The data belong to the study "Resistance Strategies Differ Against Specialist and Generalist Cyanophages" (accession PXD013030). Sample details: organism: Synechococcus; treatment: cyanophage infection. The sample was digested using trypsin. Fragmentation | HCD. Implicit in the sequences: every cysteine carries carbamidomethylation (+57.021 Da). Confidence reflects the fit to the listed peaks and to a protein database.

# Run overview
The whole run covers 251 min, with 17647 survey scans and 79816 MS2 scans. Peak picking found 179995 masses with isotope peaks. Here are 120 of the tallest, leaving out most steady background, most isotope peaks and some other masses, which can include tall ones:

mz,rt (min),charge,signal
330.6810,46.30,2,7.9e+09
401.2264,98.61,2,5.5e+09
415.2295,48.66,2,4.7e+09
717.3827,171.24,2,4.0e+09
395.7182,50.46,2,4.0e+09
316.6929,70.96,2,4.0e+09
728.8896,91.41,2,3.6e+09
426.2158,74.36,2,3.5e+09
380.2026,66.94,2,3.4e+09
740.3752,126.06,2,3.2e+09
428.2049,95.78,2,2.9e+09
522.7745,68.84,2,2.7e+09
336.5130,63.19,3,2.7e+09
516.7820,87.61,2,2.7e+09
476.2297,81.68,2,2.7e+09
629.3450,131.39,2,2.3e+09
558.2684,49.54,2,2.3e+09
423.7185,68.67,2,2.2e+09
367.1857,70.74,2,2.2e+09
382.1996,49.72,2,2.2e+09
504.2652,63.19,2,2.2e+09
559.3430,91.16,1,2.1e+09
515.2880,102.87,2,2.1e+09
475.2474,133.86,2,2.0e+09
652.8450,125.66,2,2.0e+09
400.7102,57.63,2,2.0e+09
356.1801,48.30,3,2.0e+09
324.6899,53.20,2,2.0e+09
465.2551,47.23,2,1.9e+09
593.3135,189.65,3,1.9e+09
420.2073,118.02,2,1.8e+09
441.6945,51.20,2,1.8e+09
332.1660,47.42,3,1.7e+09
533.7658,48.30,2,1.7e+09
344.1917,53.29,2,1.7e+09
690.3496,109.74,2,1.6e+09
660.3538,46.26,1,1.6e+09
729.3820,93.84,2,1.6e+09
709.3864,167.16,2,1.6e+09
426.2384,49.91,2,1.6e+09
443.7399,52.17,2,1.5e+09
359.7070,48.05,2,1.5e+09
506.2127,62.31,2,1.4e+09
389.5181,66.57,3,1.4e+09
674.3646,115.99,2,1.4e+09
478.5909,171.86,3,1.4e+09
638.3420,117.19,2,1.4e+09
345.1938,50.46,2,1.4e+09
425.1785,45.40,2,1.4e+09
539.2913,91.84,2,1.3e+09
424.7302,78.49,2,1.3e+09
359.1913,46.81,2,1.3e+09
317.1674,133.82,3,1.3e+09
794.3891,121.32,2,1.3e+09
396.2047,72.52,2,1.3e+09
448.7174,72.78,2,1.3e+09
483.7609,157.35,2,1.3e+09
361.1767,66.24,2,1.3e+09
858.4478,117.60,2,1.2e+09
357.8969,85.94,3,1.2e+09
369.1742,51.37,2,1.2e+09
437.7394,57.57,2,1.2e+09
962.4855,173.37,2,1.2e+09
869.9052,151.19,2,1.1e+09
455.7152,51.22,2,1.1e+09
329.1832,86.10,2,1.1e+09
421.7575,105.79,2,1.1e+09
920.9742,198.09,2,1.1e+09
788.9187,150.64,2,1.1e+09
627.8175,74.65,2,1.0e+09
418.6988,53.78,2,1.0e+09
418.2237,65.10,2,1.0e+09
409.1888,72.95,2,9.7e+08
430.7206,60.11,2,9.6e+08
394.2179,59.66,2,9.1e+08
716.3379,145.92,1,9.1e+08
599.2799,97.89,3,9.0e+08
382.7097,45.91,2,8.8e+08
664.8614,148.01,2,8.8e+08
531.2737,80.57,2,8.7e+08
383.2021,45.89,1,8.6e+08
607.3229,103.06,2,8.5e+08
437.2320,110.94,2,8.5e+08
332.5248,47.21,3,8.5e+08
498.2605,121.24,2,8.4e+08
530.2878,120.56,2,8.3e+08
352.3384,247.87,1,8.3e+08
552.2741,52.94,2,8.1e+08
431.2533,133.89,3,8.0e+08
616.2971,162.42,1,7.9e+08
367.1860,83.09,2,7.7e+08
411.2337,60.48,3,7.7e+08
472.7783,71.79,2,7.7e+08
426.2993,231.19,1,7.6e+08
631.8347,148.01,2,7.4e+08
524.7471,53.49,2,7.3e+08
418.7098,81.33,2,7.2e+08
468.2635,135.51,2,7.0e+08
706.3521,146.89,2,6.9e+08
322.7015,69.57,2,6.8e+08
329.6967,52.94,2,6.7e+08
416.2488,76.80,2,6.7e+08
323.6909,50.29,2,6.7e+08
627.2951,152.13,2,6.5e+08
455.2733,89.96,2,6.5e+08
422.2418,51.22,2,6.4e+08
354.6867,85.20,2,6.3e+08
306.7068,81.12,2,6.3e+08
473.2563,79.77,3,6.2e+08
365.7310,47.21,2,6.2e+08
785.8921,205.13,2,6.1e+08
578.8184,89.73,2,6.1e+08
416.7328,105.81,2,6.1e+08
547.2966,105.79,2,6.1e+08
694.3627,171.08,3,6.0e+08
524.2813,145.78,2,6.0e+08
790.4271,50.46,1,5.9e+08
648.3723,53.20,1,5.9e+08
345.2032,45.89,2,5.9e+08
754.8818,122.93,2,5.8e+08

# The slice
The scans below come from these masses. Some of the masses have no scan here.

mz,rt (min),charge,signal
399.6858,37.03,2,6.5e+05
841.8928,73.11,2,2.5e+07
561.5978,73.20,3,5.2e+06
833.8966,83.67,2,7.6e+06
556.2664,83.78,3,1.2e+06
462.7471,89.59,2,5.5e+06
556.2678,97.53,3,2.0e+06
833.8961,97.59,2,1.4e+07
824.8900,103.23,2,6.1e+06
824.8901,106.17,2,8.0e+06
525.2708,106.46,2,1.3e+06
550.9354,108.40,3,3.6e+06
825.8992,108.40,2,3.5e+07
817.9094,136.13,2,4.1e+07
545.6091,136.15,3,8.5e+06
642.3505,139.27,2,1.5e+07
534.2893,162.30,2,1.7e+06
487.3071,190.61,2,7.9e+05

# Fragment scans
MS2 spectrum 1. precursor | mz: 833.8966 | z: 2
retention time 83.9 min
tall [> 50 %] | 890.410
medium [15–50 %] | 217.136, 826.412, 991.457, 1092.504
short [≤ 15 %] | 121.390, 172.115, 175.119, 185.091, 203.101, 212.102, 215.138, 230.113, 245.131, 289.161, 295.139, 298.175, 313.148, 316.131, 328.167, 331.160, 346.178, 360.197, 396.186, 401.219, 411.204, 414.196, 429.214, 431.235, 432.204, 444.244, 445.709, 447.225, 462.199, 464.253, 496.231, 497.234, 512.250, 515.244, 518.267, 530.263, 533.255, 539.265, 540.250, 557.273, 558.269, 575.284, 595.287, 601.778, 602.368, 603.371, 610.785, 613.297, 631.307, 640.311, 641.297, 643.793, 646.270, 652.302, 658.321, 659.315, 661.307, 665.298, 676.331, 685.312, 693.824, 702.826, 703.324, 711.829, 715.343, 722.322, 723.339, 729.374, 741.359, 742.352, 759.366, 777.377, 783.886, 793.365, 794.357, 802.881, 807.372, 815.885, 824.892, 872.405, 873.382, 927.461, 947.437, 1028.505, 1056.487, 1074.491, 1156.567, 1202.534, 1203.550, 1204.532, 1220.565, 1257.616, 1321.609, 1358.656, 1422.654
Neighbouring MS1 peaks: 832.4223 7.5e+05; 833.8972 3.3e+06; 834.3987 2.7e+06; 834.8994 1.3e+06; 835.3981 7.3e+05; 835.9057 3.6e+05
Matches:
1) MLTTQTTPAGM(ox)SAANR, high, 99%
Explained peaks:
175.119: y1
289.161: y2
360.197: y3
431.235: y4
518.267: y5
665.298: y6
722.322: y7
793.365: y8
890.410: y9
445.709: y9²⁺
991.457: y10
496.231: y10²⁺
1092.504: y11
1220.565: y12
610.785: y12²⁺
1321.609: y13
661.307: y13²⁺
1422.654: y14
711.829: y14²⁺
245.131: b2
346.178: b3
447.225: b4
575.284: b5
676.331: b6
777.377: b7
826.412: y9-CH4SO
872.405: y9-H2O
873.382: y9-NH3
1028.505: y11-CH4SO
1074.491: y11-H2O
1156.567: y12-CH4SO
601.778: y12-H2O²⁺
1257.616: y13-CH4SO
652.302: y13-H2O²⁺
1358.656: y14-CH4SO
702.826: y14-H2O²⁺
703.324: y14-NH3²⁺
328.167: b3-H2O
429.214: b4-H2O
557.273: b5-H2O
658.321: b6-H2O
759.366: b7-H2O
927.461: b9-H2O
217.136: a2
824.892: precursor-H2O²⁺
185.091: internal-TT-H2O
203.101: internal-TT
212.102: internal-TQ-H2O
215.138: internal-LT
230.113: internal-TQ
313.148: internal-TTQ-H2O
331.160: internal-TTQ
432.204: internal-TTQT
444.244: internal-LTTQ

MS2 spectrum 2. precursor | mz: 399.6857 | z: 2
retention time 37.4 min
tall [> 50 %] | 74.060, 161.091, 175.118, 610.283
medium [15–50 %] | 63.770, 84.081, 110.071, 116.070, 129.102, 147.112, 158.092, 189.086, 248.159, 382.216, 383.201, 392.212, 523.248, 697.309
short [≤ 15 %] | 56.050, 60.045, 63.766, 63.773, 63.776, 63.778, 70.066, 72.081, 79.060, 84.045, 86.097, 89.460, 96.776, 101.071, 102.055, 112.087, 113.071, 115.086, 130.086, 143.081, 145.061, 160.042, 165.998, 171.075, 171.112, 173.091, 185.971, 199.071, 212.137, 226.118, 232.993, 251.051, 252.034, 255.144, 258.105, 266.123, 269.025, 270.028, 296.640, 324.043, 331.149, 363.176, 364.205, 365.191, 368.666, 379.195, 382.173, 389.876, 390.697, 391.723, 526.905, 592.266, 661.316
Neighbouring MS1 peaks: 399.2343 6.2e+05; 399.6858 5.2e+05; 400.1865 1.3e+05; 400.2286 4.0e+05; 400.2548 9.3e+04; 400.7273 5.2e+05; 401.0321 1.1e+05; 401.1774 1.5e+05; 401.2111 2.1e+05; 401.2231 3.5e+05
Matches:
1) TSSGSMTK, high, 99%
Explained peaks:
147.112: y1
248.159: y2
379.195: y3
523.248: y5
610.283: y6
697.309: y7
189.086: b2
129.102: y1-H2O
130.086: y1-NH3
592.266: y6-H2O
296.640: y6-H2O²⁺
171.075: b2-H2O
258.105: b3-H2O
74.060: a1
161.091: a2
60.045: imm S
84.081: imm K-NH3

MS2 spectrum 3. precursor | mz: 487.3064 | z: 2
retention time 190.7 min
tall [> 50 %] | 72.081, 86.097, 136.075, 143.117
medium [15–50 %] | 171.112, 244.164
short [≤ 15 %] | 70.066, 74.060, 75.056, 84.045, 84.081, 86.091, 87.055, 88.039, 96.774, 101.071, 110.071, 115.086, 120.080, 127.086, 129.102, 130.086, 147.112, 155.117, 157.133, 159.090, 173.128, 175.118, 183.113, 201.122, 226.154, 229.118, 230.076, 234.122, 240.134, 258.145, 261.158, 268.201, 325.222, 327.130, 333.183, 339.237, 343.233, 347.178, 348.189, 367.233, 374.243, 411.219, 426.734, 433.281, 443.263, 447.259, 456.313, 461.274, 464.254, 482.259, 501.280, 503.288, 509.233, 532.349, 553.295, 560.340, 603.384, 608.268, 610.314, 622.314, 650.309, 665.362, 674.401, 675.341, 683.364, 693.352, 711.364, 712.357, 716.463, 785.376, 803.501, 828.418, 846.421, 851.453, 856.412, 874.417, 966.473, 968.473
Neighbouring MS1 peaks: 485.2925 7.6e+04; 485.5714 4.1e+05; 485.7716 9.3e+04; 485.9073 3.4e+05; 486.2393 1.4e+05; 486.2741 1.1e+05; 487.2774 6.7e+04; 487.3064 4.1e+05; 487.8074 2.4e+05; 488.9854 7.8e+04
Matches: no peptide assigned

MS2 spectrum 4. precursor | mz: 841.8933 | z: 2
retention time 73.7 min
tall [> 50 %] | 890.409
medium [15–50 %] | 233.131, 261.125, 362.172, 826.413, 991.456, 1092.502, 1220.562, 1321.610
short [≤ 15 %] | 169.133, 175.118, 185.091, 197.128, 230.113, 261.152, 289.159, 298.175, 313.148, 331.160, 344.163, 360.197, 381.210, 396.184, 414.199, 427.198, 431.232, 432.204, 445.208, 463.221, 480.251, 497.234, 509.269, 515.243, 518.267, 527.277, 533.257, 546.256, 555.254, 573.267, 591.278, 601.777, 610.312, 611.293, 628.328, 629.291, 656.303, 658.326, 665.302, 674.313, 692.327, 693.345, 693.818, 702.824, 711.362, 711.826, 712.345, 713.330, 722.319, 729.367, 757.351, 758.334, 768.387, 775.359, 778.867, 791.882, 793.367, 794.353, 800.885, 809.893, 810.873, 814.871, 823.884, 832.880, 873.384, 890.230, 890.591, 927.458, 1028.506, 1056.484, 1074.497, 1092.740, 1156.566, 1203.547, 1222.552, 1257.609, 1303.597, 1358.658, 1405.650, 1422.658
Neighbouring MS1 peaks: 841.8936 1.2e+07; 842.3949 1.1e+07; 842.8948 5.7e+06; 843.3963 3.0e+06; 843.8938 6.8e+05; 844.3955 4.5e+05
Relative to scan 1, this peptide measures about 15.99 Da heavier. Shared peaks include scan 1's y7, y9, y10, y11, y12, y13, y14 and y14²⁺. Moved by the same mass: that scan's b2 to 261.125, b3 to 362.172, b4 to 463.221, b5 to 591.278, b6 to 692.327.
Matches:
1) M(ox)LTTQTTPAGM(ox)SAANR, high, 99%
Explained peaks:
175.118: y1
289.159: y2
360.197: y3
431.232: y4
518.267: y5
665.302: y6
722.319: y7
890.409: y9
991.456: y10
1092.502: y11
1220.562: y12
1321.610: y13
1422.658: y14
711.826: y14²⁺
261.125: b2
362.172: b3
463.221: b4
591.278: b5
692.327: b6
793.367: b7
658.326: y7-CH4SO
826.413: y9-CH4SO
873.384: y9-NH3
927.458: y10-CH4SO
1028.506: y11-CH4SO
1074.497: y11-H2O
1156.566: y12-CH4SO
1203.547: y12-NH3
601.777: y12-H2O²⁺
1257.609: y13-CH4SO
1303.597: y13-H2O
1358.658: y14-CH4SO
702.824: y14-H2O²⁺
197.128: b2-CH4SO
298.175: b3-CH4SO
344.163: b3-H2O
445.208: b4-H2O
527.277: b5-CH4SO
573.267: b5-H2O
628.328: b6-CH4SO
674.313: b6-H2O
775.359: b7-H2O
233.131: a2
809.893: precursor-CH4SO²⁺
832.880: precursor-H2O²⁺
230.113: internal-TQ
313.148: internal-TTQ-H2O
331.160: internal-TTQ
432.204: internal-TTQT

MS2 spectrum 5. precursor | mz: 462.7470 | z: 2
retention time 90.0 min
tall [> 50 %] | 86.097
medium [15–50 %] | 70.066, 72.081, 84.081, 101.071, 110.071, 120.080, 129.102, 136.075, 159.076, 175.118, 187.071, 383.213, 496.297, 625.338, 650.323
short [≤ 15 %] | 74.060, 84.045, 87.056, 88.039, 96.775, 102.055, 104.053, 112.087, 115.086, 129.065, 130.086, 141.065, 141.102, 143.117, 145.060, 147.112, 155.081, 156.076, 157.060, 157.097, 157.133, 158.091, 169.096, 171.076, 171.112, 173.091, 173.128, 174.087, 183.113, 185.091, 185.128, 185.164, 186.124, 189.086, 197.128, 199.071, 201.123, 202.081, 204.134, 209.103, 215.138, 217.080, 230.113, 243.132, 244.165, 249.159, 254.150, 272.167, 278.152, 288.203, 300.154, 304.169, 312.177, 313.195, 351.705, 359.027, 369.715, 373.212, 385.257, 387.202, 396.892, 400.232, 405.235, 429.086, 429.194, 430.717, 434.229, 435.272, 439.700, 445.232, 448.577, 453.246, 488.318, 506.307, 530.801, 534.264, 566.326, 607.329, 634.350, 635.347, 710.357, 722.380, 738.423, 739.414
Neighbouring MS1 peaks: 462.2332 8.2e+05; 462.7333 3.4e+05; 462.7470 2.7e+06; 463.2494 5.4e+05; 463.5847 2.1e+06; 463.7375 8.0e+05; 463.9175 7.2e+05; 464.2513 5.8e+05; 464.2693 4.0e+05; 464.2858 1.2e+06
Matches:
1) DALELAHR, high, 99%
Explained peaks:
175.118: y1
312.177: y2
383.213: y3
496.297: y4
625.338: y5
738.423: y6
369.715: y6²⁺
405.235: y7²⁺
187.071: b2
300.154: b3
429.194: b4
158.091: y1-NH3
607.329: y5-H2O
304.169: y5-H2O²⁺
88.039: a1
159.076: a2
84.045: imm E-H2O
86.097: imm L/I
102.055: imm E
110.071: imm H
112.087: imm R-NH3

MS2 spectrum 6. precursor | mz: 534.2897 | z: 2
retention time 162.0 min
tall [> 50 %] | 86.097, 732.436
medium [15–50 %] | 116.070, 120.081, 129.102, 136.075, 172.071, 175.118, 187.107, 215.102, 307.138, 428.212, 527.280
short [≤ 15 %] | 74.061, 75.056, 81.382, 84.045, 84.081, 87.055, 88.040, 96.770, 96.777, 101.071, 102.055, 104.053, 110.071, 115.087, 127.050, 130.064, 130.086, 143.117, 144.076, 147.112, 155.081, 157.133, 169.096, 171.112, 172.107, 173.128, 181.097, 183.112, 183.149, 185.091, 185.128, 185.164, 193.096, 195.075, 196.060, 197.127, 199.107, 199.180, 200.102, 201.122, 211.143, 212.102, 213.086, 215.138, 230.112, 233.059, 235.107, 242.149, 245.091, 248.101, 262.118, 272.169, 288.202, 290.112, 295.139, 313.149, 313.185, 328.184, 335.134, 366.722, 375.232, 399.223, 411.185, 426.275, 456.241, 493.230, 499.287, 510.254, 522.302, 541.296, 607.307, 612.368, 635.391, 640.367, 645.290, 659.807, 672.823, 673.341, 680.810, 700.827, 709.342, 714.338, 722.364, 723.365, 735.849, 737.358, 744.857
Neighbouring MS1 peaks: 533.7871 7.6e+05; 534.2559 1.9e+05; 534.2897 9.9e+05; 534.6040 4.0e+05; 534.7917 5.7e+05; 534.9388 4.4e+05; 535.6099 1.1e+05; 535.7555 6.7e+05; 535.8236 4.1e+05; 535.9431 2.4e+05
Matches:
1) DVLQAIPTNP, high, 99%
Explained peaks:
116.070: y1
230.112: y2
428.212: y4
541.296: y5
215.102: b2
328.184: b3
456.241: b4
527.280: b5
640.367: b6
212.102: y2-H2O
213.086: y2-NH3
313.149: y3-H2O
411.185: y4-NH3
723.365: y7-NH3
510.254: b5-NH3
88.040: a1
187.107: a2
499.287: a5
612.368: a6
313.185: internal-LQA
74.061: imm T
84.045: imm Q-NH3
86.097: imm L/I
87.055: imm N
101.071: imm Q

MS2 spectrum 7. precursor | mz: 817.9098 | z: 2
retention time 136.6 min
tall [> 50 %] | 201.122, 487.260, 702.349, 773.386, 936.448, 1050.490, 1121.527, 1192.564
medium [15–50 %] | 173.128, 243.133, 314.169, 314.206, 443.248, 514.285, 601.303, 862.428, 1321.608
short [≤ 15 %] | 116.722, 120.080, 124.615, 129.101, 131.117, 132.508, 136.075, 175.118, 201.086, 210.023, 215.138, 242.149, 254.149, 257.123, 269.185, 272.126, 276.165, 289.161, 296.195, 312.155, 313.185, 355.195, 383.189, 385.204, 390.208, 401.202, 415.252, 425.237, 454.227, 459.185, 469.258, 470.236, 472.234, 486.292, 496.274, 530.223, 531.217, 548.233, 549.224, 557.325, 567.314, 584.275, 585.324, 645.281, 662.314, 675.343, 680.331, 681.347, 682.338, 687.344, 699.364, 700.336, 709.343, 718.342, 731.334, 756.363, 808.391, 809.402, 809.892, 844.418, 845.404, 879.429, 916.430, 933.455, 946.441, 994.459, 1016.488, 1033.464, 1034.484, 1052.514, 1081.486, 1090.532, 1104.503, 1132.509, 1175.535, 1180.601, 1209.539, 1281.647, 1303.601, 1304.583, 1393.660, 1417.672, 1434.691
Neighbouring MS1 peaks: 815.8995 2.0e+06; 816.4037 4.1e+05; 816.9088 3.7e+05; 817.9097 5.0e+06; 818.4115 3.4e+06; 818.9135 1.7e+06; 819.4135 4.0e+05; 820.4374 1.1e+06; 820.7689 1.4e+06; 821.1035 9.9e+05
Matches:
1) SIIEAANYATNPTNR, high, 99%
Explained peaks:
175.118: y1
289.161: y2
390.208: y3
487.260: y4
601.303: y5
702.349: y6
773.386: y7
936.448: y8
1050.490: y9
1121.527: y10
1192.564: y11
1321.608: y12
1434.691: y13
201.122: b2
314.206: b3
443.248: b4
514.285: b5
585.324: b6
699.364: b7
862.428: b8
933.455: b9
470.236: y4-NH3
584.275: y5-NH3
756.363: y7-NH3
1033.464: y9-NH3
1104.503: y10-NH3
1175.535: y11-NH3
1303.601: y12-H2O
1304.583: y12-NH3
1417.672: y13-NH3
296.195: b3-H2O
425.237: b4-H2O
496.274: b5-H2O
567.314: b6-H2O
681.347: b7-H2O
682.338: b7-NH3
844.418: b8-H2O
845.404: b8-NH3
916.430: b9-NH3
173.128: a2
415.252: a4
486.292: a5
557.325: a6
201.086: internal-EA
215.138: internal-IE-CO
243.133: internal-IE
257.123: internal-AAN
314.169: internal-IEA
385.204: internal-IEAA
136.075: imm Y

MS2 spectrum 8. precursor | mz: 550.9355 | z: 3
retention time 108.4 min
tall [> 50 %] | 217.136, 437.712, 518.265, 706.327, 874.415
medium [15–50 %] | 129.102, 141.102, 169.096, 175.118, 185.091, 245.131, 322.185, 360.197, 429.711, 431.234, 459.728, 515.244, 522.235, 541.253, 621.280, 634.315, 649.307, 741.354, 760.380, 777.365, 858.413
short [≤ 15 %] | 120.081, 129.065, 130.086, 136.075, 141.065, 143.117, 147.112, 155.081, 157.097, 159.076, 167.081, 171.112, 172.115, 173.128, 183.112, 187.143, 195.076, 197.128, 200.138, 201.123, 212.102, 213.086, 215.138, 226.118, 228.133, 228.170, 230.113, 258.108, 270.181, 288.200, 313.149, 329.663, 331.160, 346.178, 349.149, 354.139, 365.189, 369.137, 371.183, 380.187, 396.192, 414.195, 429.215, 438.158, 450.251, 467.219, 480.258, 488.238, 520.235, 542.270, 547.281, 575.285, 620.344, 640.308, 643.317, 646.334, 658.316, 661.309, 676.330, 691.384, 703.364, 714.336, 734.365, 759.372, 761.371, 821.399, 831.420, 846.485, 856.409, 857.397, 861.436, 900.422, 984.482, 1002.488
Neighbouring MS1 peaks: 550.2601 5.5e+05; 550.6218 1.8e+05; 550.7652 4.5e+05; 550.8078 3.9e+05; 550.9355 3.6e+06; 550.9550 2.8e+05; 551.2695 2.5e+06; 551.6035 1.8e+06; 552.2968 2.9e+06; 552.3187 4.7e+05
Relative to scan 1, this peptide measures about 15.99 Da lighter. Shared peaks include that scan's b2, b3, b5, b6, y1, y3, y4 and y5. Shifted by that mass, divided by the ion's charge: that scan's y6 to 649.307, y7 to 706.327, y8 to 777.365, y9 to 874.415, y9²⁺ to 437.712.
Matches:
1) MLTTQTTPAGMSAANR, high, 99%
Explained peaks:
175.118: y1
360.197: y3
431.234: y4
518.265: y5
649.307: y6
706.327: y7
777.365: y8
874.415: y9
437.712: y9²⁺
488.238: y10²⁺
760.380: y15²⁺
245.131: b2
346.178: b3
575.285: b5
676.330: b6
1002.488: b10
429.215: b4-H2O
658.316: b6-H2O
759.372: b7-H2O
857.397: b8-NH3
984.482: b10-H2O
217.136: a2
129.065: internal-AG
141.065: internal-SA-H2O
141.102: internal-PA-CO
159.076: internal-SA
169.096: internal-PA
187.143: internal-LT-CO
197.128: internal-LT-H2O
212.102: internal-TQ-H2O
215.138: internal-LT
226.118: internal-PAG
230.113: internal-TQ
313.149: internal-TTQ-H2O
331.160: internal-TTQ

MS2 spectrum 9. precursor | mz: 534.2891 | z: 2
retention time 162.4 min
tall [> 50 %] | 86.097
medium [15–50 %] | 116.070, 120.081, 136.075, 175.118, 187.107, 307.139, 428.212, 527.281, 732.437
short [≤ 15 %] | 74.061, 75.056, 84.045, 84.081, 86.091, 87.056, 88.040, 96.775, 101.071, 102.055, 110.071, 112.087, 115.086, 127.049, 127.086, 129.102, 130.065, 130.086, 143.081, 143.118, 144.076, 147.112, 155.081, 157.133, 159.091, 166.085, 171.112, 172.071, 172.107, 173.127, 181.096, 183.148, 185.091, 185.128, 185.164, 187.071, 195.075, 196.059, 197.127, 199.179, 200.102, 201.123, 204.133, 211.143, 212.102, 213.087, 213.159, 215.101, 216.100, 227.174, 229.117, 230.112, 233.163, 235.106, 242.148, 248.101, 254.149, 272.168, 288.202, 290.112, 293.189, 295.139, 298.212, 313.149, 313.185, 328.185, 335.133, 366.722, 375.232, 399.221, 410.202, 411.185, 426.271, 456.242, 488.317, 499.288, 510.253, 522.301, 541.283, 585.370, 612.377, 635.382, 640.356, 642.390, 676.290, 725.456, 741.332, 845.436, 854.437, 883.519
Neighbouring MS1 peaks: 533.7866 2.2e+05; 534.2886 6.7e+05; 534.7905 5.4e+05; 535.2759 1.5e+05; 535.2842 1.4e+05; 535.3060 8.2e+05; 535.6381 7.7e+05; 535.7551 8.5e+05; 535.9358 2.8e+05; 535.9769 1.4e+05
Same precursor as scan 6 and at about the same time. Shared peaks include that scan's b2, b3, b4, b5, b6, y1, y2 and y4.
Matches:
1) DVLQAIPTNP, high, 99%
Explained peaks:
116.070: y1
230.112: y2
428.212: y4
215.101: b2
328.185: b3
456.242: b4
527.281: b5
640.356: b6
212.102: y2-H2O
213.087: y2-NH3
313.149: y3-H2O
410.202: y4-H2O
411.185: y4-NH3
510.253: b5-NH3
88.040: a1
187.107: a2
499.288: a5
313.185: internal-LQA
426.271: internal-LQAI
74.061: imm T
84.045: imm Q-NH3
86.097: imm L/I
87.056: imm N
101.071: imm Q

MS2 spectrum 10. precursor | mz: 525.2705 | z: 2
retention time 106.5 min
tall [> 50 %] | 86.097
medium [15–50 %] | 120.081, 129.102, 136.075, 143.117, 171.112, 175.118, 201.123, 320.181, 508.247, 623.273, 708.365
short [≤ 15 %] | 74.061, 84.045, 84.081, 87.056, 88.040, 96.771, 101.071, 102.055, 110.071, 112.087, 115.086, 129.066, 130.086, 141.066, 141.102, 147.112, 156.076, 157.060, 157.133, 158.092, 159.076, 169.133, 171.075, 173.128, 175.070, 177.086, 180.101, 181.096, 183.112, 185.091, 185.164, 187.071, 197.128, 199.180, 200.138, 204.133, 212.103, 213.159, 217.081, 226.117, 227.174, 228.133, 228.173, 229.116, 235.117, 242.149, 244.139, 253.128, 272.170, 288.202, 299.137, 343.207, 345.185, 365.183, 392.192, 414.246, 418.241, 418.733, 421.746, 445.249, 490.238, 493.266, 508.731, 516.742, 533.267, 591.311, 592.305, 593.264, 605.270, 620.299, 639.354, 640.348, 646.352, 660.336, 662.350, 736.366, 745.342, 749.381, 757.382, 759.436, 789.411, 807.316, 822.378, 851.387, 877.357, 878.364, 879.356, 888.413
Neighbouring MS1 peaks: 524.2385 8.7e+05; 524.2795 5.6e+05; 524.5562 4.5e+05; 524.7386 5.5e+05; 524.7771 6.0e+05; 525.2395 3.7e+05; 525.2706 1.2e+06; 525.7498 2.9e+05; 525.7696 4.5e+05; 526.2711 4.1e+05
Matches:
1) (pyro)-QLADPQAAPR, high, 99%
Explained peaks:
175.118: y1
272.170: y2
343.207: y3
414.246: y4
639.354: y6
320.181: y6²⁺
158.092: y1-NH3
736.366: y7-H2O
84.045: a1
197.128: a2
86.097: imm L/I
88.040: imm D
101.071: imm Q
112.087: imm R-NH3

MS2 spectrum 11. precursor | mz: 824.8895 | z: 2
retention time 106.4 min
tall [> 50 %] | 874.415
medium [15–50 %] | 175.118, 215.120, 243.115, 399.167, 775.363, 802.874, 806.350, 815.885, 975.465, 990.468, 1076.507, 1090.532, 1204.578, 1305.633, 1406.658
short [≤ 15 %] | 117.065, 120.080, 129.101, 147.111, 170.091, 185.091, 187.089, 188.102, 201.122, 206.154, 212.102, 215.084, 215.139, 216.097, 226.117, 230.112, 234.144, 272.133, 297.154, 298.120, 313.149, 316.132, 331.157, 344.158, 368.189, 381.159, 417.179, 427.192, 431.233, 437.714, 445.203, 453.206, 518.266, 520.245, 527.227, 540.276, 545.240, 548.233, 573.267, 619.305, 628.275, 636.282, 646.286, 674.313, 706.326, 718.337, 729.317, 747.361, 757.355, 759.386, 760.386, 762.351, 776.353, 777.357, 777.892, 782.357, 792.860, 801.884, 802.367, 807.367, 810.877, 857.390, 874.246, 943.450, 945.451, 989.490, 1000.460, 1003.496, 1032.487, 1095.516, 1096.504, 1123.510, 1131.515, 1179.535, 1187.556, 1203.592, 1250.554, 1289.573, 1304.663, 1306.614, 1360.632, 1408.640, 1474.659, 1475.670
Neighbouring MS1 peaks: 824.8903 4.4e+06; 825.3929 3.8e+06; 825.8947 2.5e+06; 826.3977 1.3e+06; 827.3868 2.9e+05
Matches: not identified

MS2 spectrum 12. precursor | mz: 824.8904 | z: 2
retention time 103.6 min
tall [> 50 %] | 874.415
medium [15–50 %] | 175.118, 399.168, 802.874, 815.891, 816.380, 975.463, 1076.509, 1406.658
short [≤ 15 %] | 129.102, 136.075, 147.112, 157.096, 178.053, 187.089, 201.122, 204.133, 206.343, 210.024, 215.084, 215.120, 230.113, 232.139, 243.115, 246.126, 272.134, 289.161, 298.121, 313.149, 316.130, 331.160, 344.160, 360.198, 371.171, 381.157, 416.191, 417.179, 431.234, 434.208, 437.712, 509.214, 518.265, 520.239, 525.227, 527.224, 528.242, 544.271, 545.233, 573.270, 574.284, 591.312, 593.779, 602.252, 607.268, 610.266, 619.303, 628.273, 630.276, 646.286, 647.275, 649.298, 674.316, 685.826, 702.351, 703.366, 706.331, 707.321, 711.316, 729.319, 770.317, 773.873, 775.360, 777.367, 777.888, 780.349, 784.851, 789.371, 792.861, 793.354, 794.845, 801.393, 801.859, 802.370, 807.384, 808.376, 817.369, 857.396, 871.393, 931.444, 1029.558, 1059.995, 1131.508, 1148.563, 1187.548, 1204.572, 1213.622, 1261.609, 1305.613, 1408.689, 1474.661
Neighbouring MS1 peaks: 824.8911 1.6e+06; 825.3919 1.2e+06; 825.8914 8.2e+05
Matches: not identified

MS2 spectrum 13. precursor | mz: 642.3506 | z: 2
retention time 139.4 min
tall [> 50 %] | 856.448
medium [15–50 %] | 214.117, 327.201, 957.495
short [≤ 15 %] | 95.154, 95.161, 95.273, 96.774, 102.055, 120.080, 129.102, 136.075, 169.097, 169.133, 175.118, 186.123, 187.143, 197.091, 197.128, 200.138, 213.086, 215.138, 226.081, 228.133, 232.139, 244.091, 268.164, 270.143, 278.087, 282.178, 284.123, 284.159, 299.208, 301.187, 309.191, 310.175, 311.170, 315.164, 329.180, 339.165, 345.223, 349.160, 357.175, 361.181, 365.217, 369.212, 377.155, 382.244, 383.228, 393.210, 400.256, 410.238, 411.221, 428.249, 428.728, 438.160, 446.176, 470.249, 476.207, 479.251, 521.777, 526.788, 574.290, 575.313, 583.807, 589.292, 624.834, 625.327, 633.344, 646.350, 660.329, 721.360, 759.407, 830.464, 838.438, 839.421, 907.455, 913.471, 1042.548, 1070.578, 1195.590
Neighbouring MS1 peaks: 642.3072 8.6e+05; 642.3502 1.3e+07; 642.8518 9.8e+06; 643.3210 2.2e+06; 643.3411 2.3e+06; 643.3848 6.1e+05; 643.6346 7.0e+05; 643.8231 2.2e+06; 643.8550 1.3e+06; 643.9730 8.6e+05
Matches:
1) VNLTPVAIDEGR, high, 99%
Explained peaks:
175.118: y1
232.139: y2
361.181: y3
476.207: y4
589.292: y5
660.329: y6
856.448: y8
428.728: y8²⁺
957.495: y9
479.251: y9²⁺
1070.578: y10
214.117: b2
327.201: b3
428.249: b4
838.438: y8-H2O
839.421: y8-NH3
470.249: y9-H2O²⁺
526.788: y10-H2O²⁺
583.807: y11-H2O²⁺
197.091: b2-NH3
309.191: b3-H2O
310.175: b3-NH3
410.238: b4-H2O
411.221: b4-NH3
186.123: a2
299.208: a3
400.256: a4
633.344: precursor-H2O²⁺
169.133: internal-PV-CO
187.143: internal-LT-CO
197.128: internal-PV
200.138: internal-NL-CO
215.138: internal-LT
228.133: internal-NL
268.164: internal-PVA
311.170: internal-NLT-H2O
329.180: internal-NLT
369.212: internal-TPVA
102.055: imm E

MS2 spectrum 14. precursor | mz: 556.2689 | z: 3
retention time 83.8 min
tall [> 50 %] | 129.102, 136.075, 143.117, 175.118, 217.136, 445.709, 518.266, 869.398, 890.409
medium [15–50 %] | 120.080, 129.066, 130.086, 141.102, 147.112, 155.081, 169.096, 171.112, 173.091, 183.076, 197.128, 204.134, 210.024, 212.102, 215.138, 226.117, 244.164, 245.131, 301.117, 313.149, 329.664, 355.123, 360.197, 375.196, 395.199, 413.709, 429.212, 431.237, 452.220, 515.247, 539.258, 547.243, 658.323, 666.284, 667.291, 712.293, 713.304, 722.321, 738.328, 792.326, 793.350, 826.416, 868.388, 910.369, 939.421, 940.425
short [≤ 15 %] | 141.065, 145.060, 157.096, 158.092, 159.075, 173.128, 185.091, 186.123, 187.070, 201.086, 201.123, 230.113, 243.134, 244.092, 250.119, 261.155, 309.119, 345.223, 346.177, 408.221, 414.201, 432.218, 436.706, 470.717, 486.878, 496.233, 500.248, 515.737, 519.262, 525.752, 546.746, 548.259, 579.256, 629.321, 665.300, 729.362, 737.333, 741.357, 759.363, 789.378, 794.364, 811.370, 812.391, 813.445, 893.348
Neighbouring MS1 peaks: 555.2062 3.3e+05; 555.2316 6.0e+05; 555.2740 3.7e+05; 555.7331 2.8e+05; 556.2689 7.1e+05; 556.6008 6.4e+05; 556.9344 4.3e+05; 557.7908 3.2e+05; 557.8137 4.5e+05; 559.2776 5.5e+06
The same neutral mass as scan 1, at another charge and at about the same time. Shared peaks include that scan's y4, y5, y6, y7, y8, y9, y9²⁺ and y10²⁺.
Matches:
1) MLTTQTTPAGM(ox)SAANR, high, 99%
Explained peaks:
175.118: y1
360.197: y3
431.237: y4
518.266: y5
665.300: y6
722.321: y7
793.350: y8
890.409: y9
445.709: y9²⁺
496.233: y10²⁺
245.131: b2
346.177: b3
158.092: y1-NH3
729.362: y8-CH4SO
826.416: y9-CH4SO
413.709: y9-CH4SO²⁺
436.706: y9-H2O²⁺
429.212: b4-H2O
658.323: b6-H2O
759.363: b7-H2O
217.136: a2
212.102: internal-SAA-H2O
226.117: internal-PAG
230.113: internal-SAA

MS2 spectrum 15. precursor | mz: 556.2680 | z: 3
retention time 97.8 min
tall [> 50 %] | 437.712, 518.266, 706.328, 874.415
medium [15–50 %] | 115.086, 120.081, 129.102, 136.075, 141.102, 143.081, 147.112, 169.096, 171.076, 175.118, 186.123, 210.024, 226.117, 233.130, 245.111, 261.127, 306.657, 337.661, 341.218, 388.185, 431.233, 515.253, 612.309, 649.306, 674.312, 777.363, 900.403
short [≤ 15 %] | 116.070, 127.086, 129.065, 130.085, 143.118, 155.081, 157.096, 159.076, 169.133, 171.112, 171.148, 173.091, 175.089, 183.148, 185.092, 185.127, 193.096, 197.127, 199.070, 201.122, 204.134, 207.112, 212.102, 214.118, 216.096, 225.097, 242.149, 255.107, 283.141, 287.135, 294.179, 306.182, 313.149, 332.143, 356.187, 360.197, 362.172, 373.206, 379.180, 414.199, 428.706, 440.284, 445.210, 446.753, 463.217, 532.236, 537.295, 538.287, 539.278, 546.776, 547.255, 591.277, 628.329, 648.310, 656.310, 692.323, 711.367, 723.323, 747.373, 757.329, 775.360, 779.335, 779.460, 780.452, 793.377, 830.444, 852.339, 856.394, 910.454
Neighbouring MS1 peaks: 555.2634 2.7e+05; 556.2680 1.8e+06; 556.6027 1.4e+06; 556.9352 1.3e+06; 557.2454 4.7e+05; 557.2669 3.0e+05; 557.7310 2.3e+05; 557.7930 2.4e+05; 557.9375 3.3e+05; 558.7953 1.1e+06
The same precursor as scan 14, but 14 min later. A modification may sit on another residue here, which would move the fragments between the two sites. Recurring here: that scan's y1, y3, y4 and y5.
Matches:
1) M(ox)LTTQTTPAGMSAANR, high, 99%
Explained peaks:
175.118: y1
360.197: y3
431.233: y4
518.266: y5
649.306: y6
706.328: y7
777.363: y8
874.415: y9
437.712: y9²⁺
261.127: b2
362.172: b3
463.217: b4
591.277: b5
692.323: b6
793.377: b7
428.706: y9-H2O²⁺
197.127: b2-CH4SO
445.210: b4-H2O
628.329: b6-CH4SO
674.312: b6-H2O
775.360: b7-H2O
233.130: a2
226.117: internal-PAG

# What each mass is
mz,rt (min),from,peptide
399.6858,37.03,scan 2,TSSGSMTK
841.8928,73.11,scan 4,M(ox)LTTQTTPAGM(ox)SAANR
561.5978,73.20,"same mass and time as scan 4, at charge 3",M(ox)LTTQTTPAGM(ox)SAANR
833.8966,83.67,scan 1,MLTTQTTPAGM(ox)SAANR
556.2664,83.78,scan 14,MLTTQTTPAGM(ox)SAANR
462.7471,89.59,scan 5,DALELAHR
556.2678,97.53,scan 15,M(ox)LTTQTTPAGMSAANR
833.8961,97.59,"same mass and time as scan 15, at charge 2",M(ox)LTTQTTPAGMSAANR
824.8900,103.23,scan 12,unassigned
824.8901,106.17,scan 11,unassigned
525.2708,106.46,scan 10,(pyro)-QLADPQAAPR
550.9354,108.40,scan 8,MLTTQTTPAGMSAANR
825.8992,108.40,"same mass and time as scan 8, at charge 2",MLTTQTTPAGMSAANR
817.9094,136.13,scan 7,SIIEAANYATNPTNR
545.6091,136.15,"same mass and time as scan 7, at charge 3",SIIEAANYATNPTNR
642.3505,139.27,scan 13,VNLTPVAIDEGR
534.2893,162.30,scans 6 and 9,DVLQAIPTNP
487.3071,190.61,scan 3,unassigned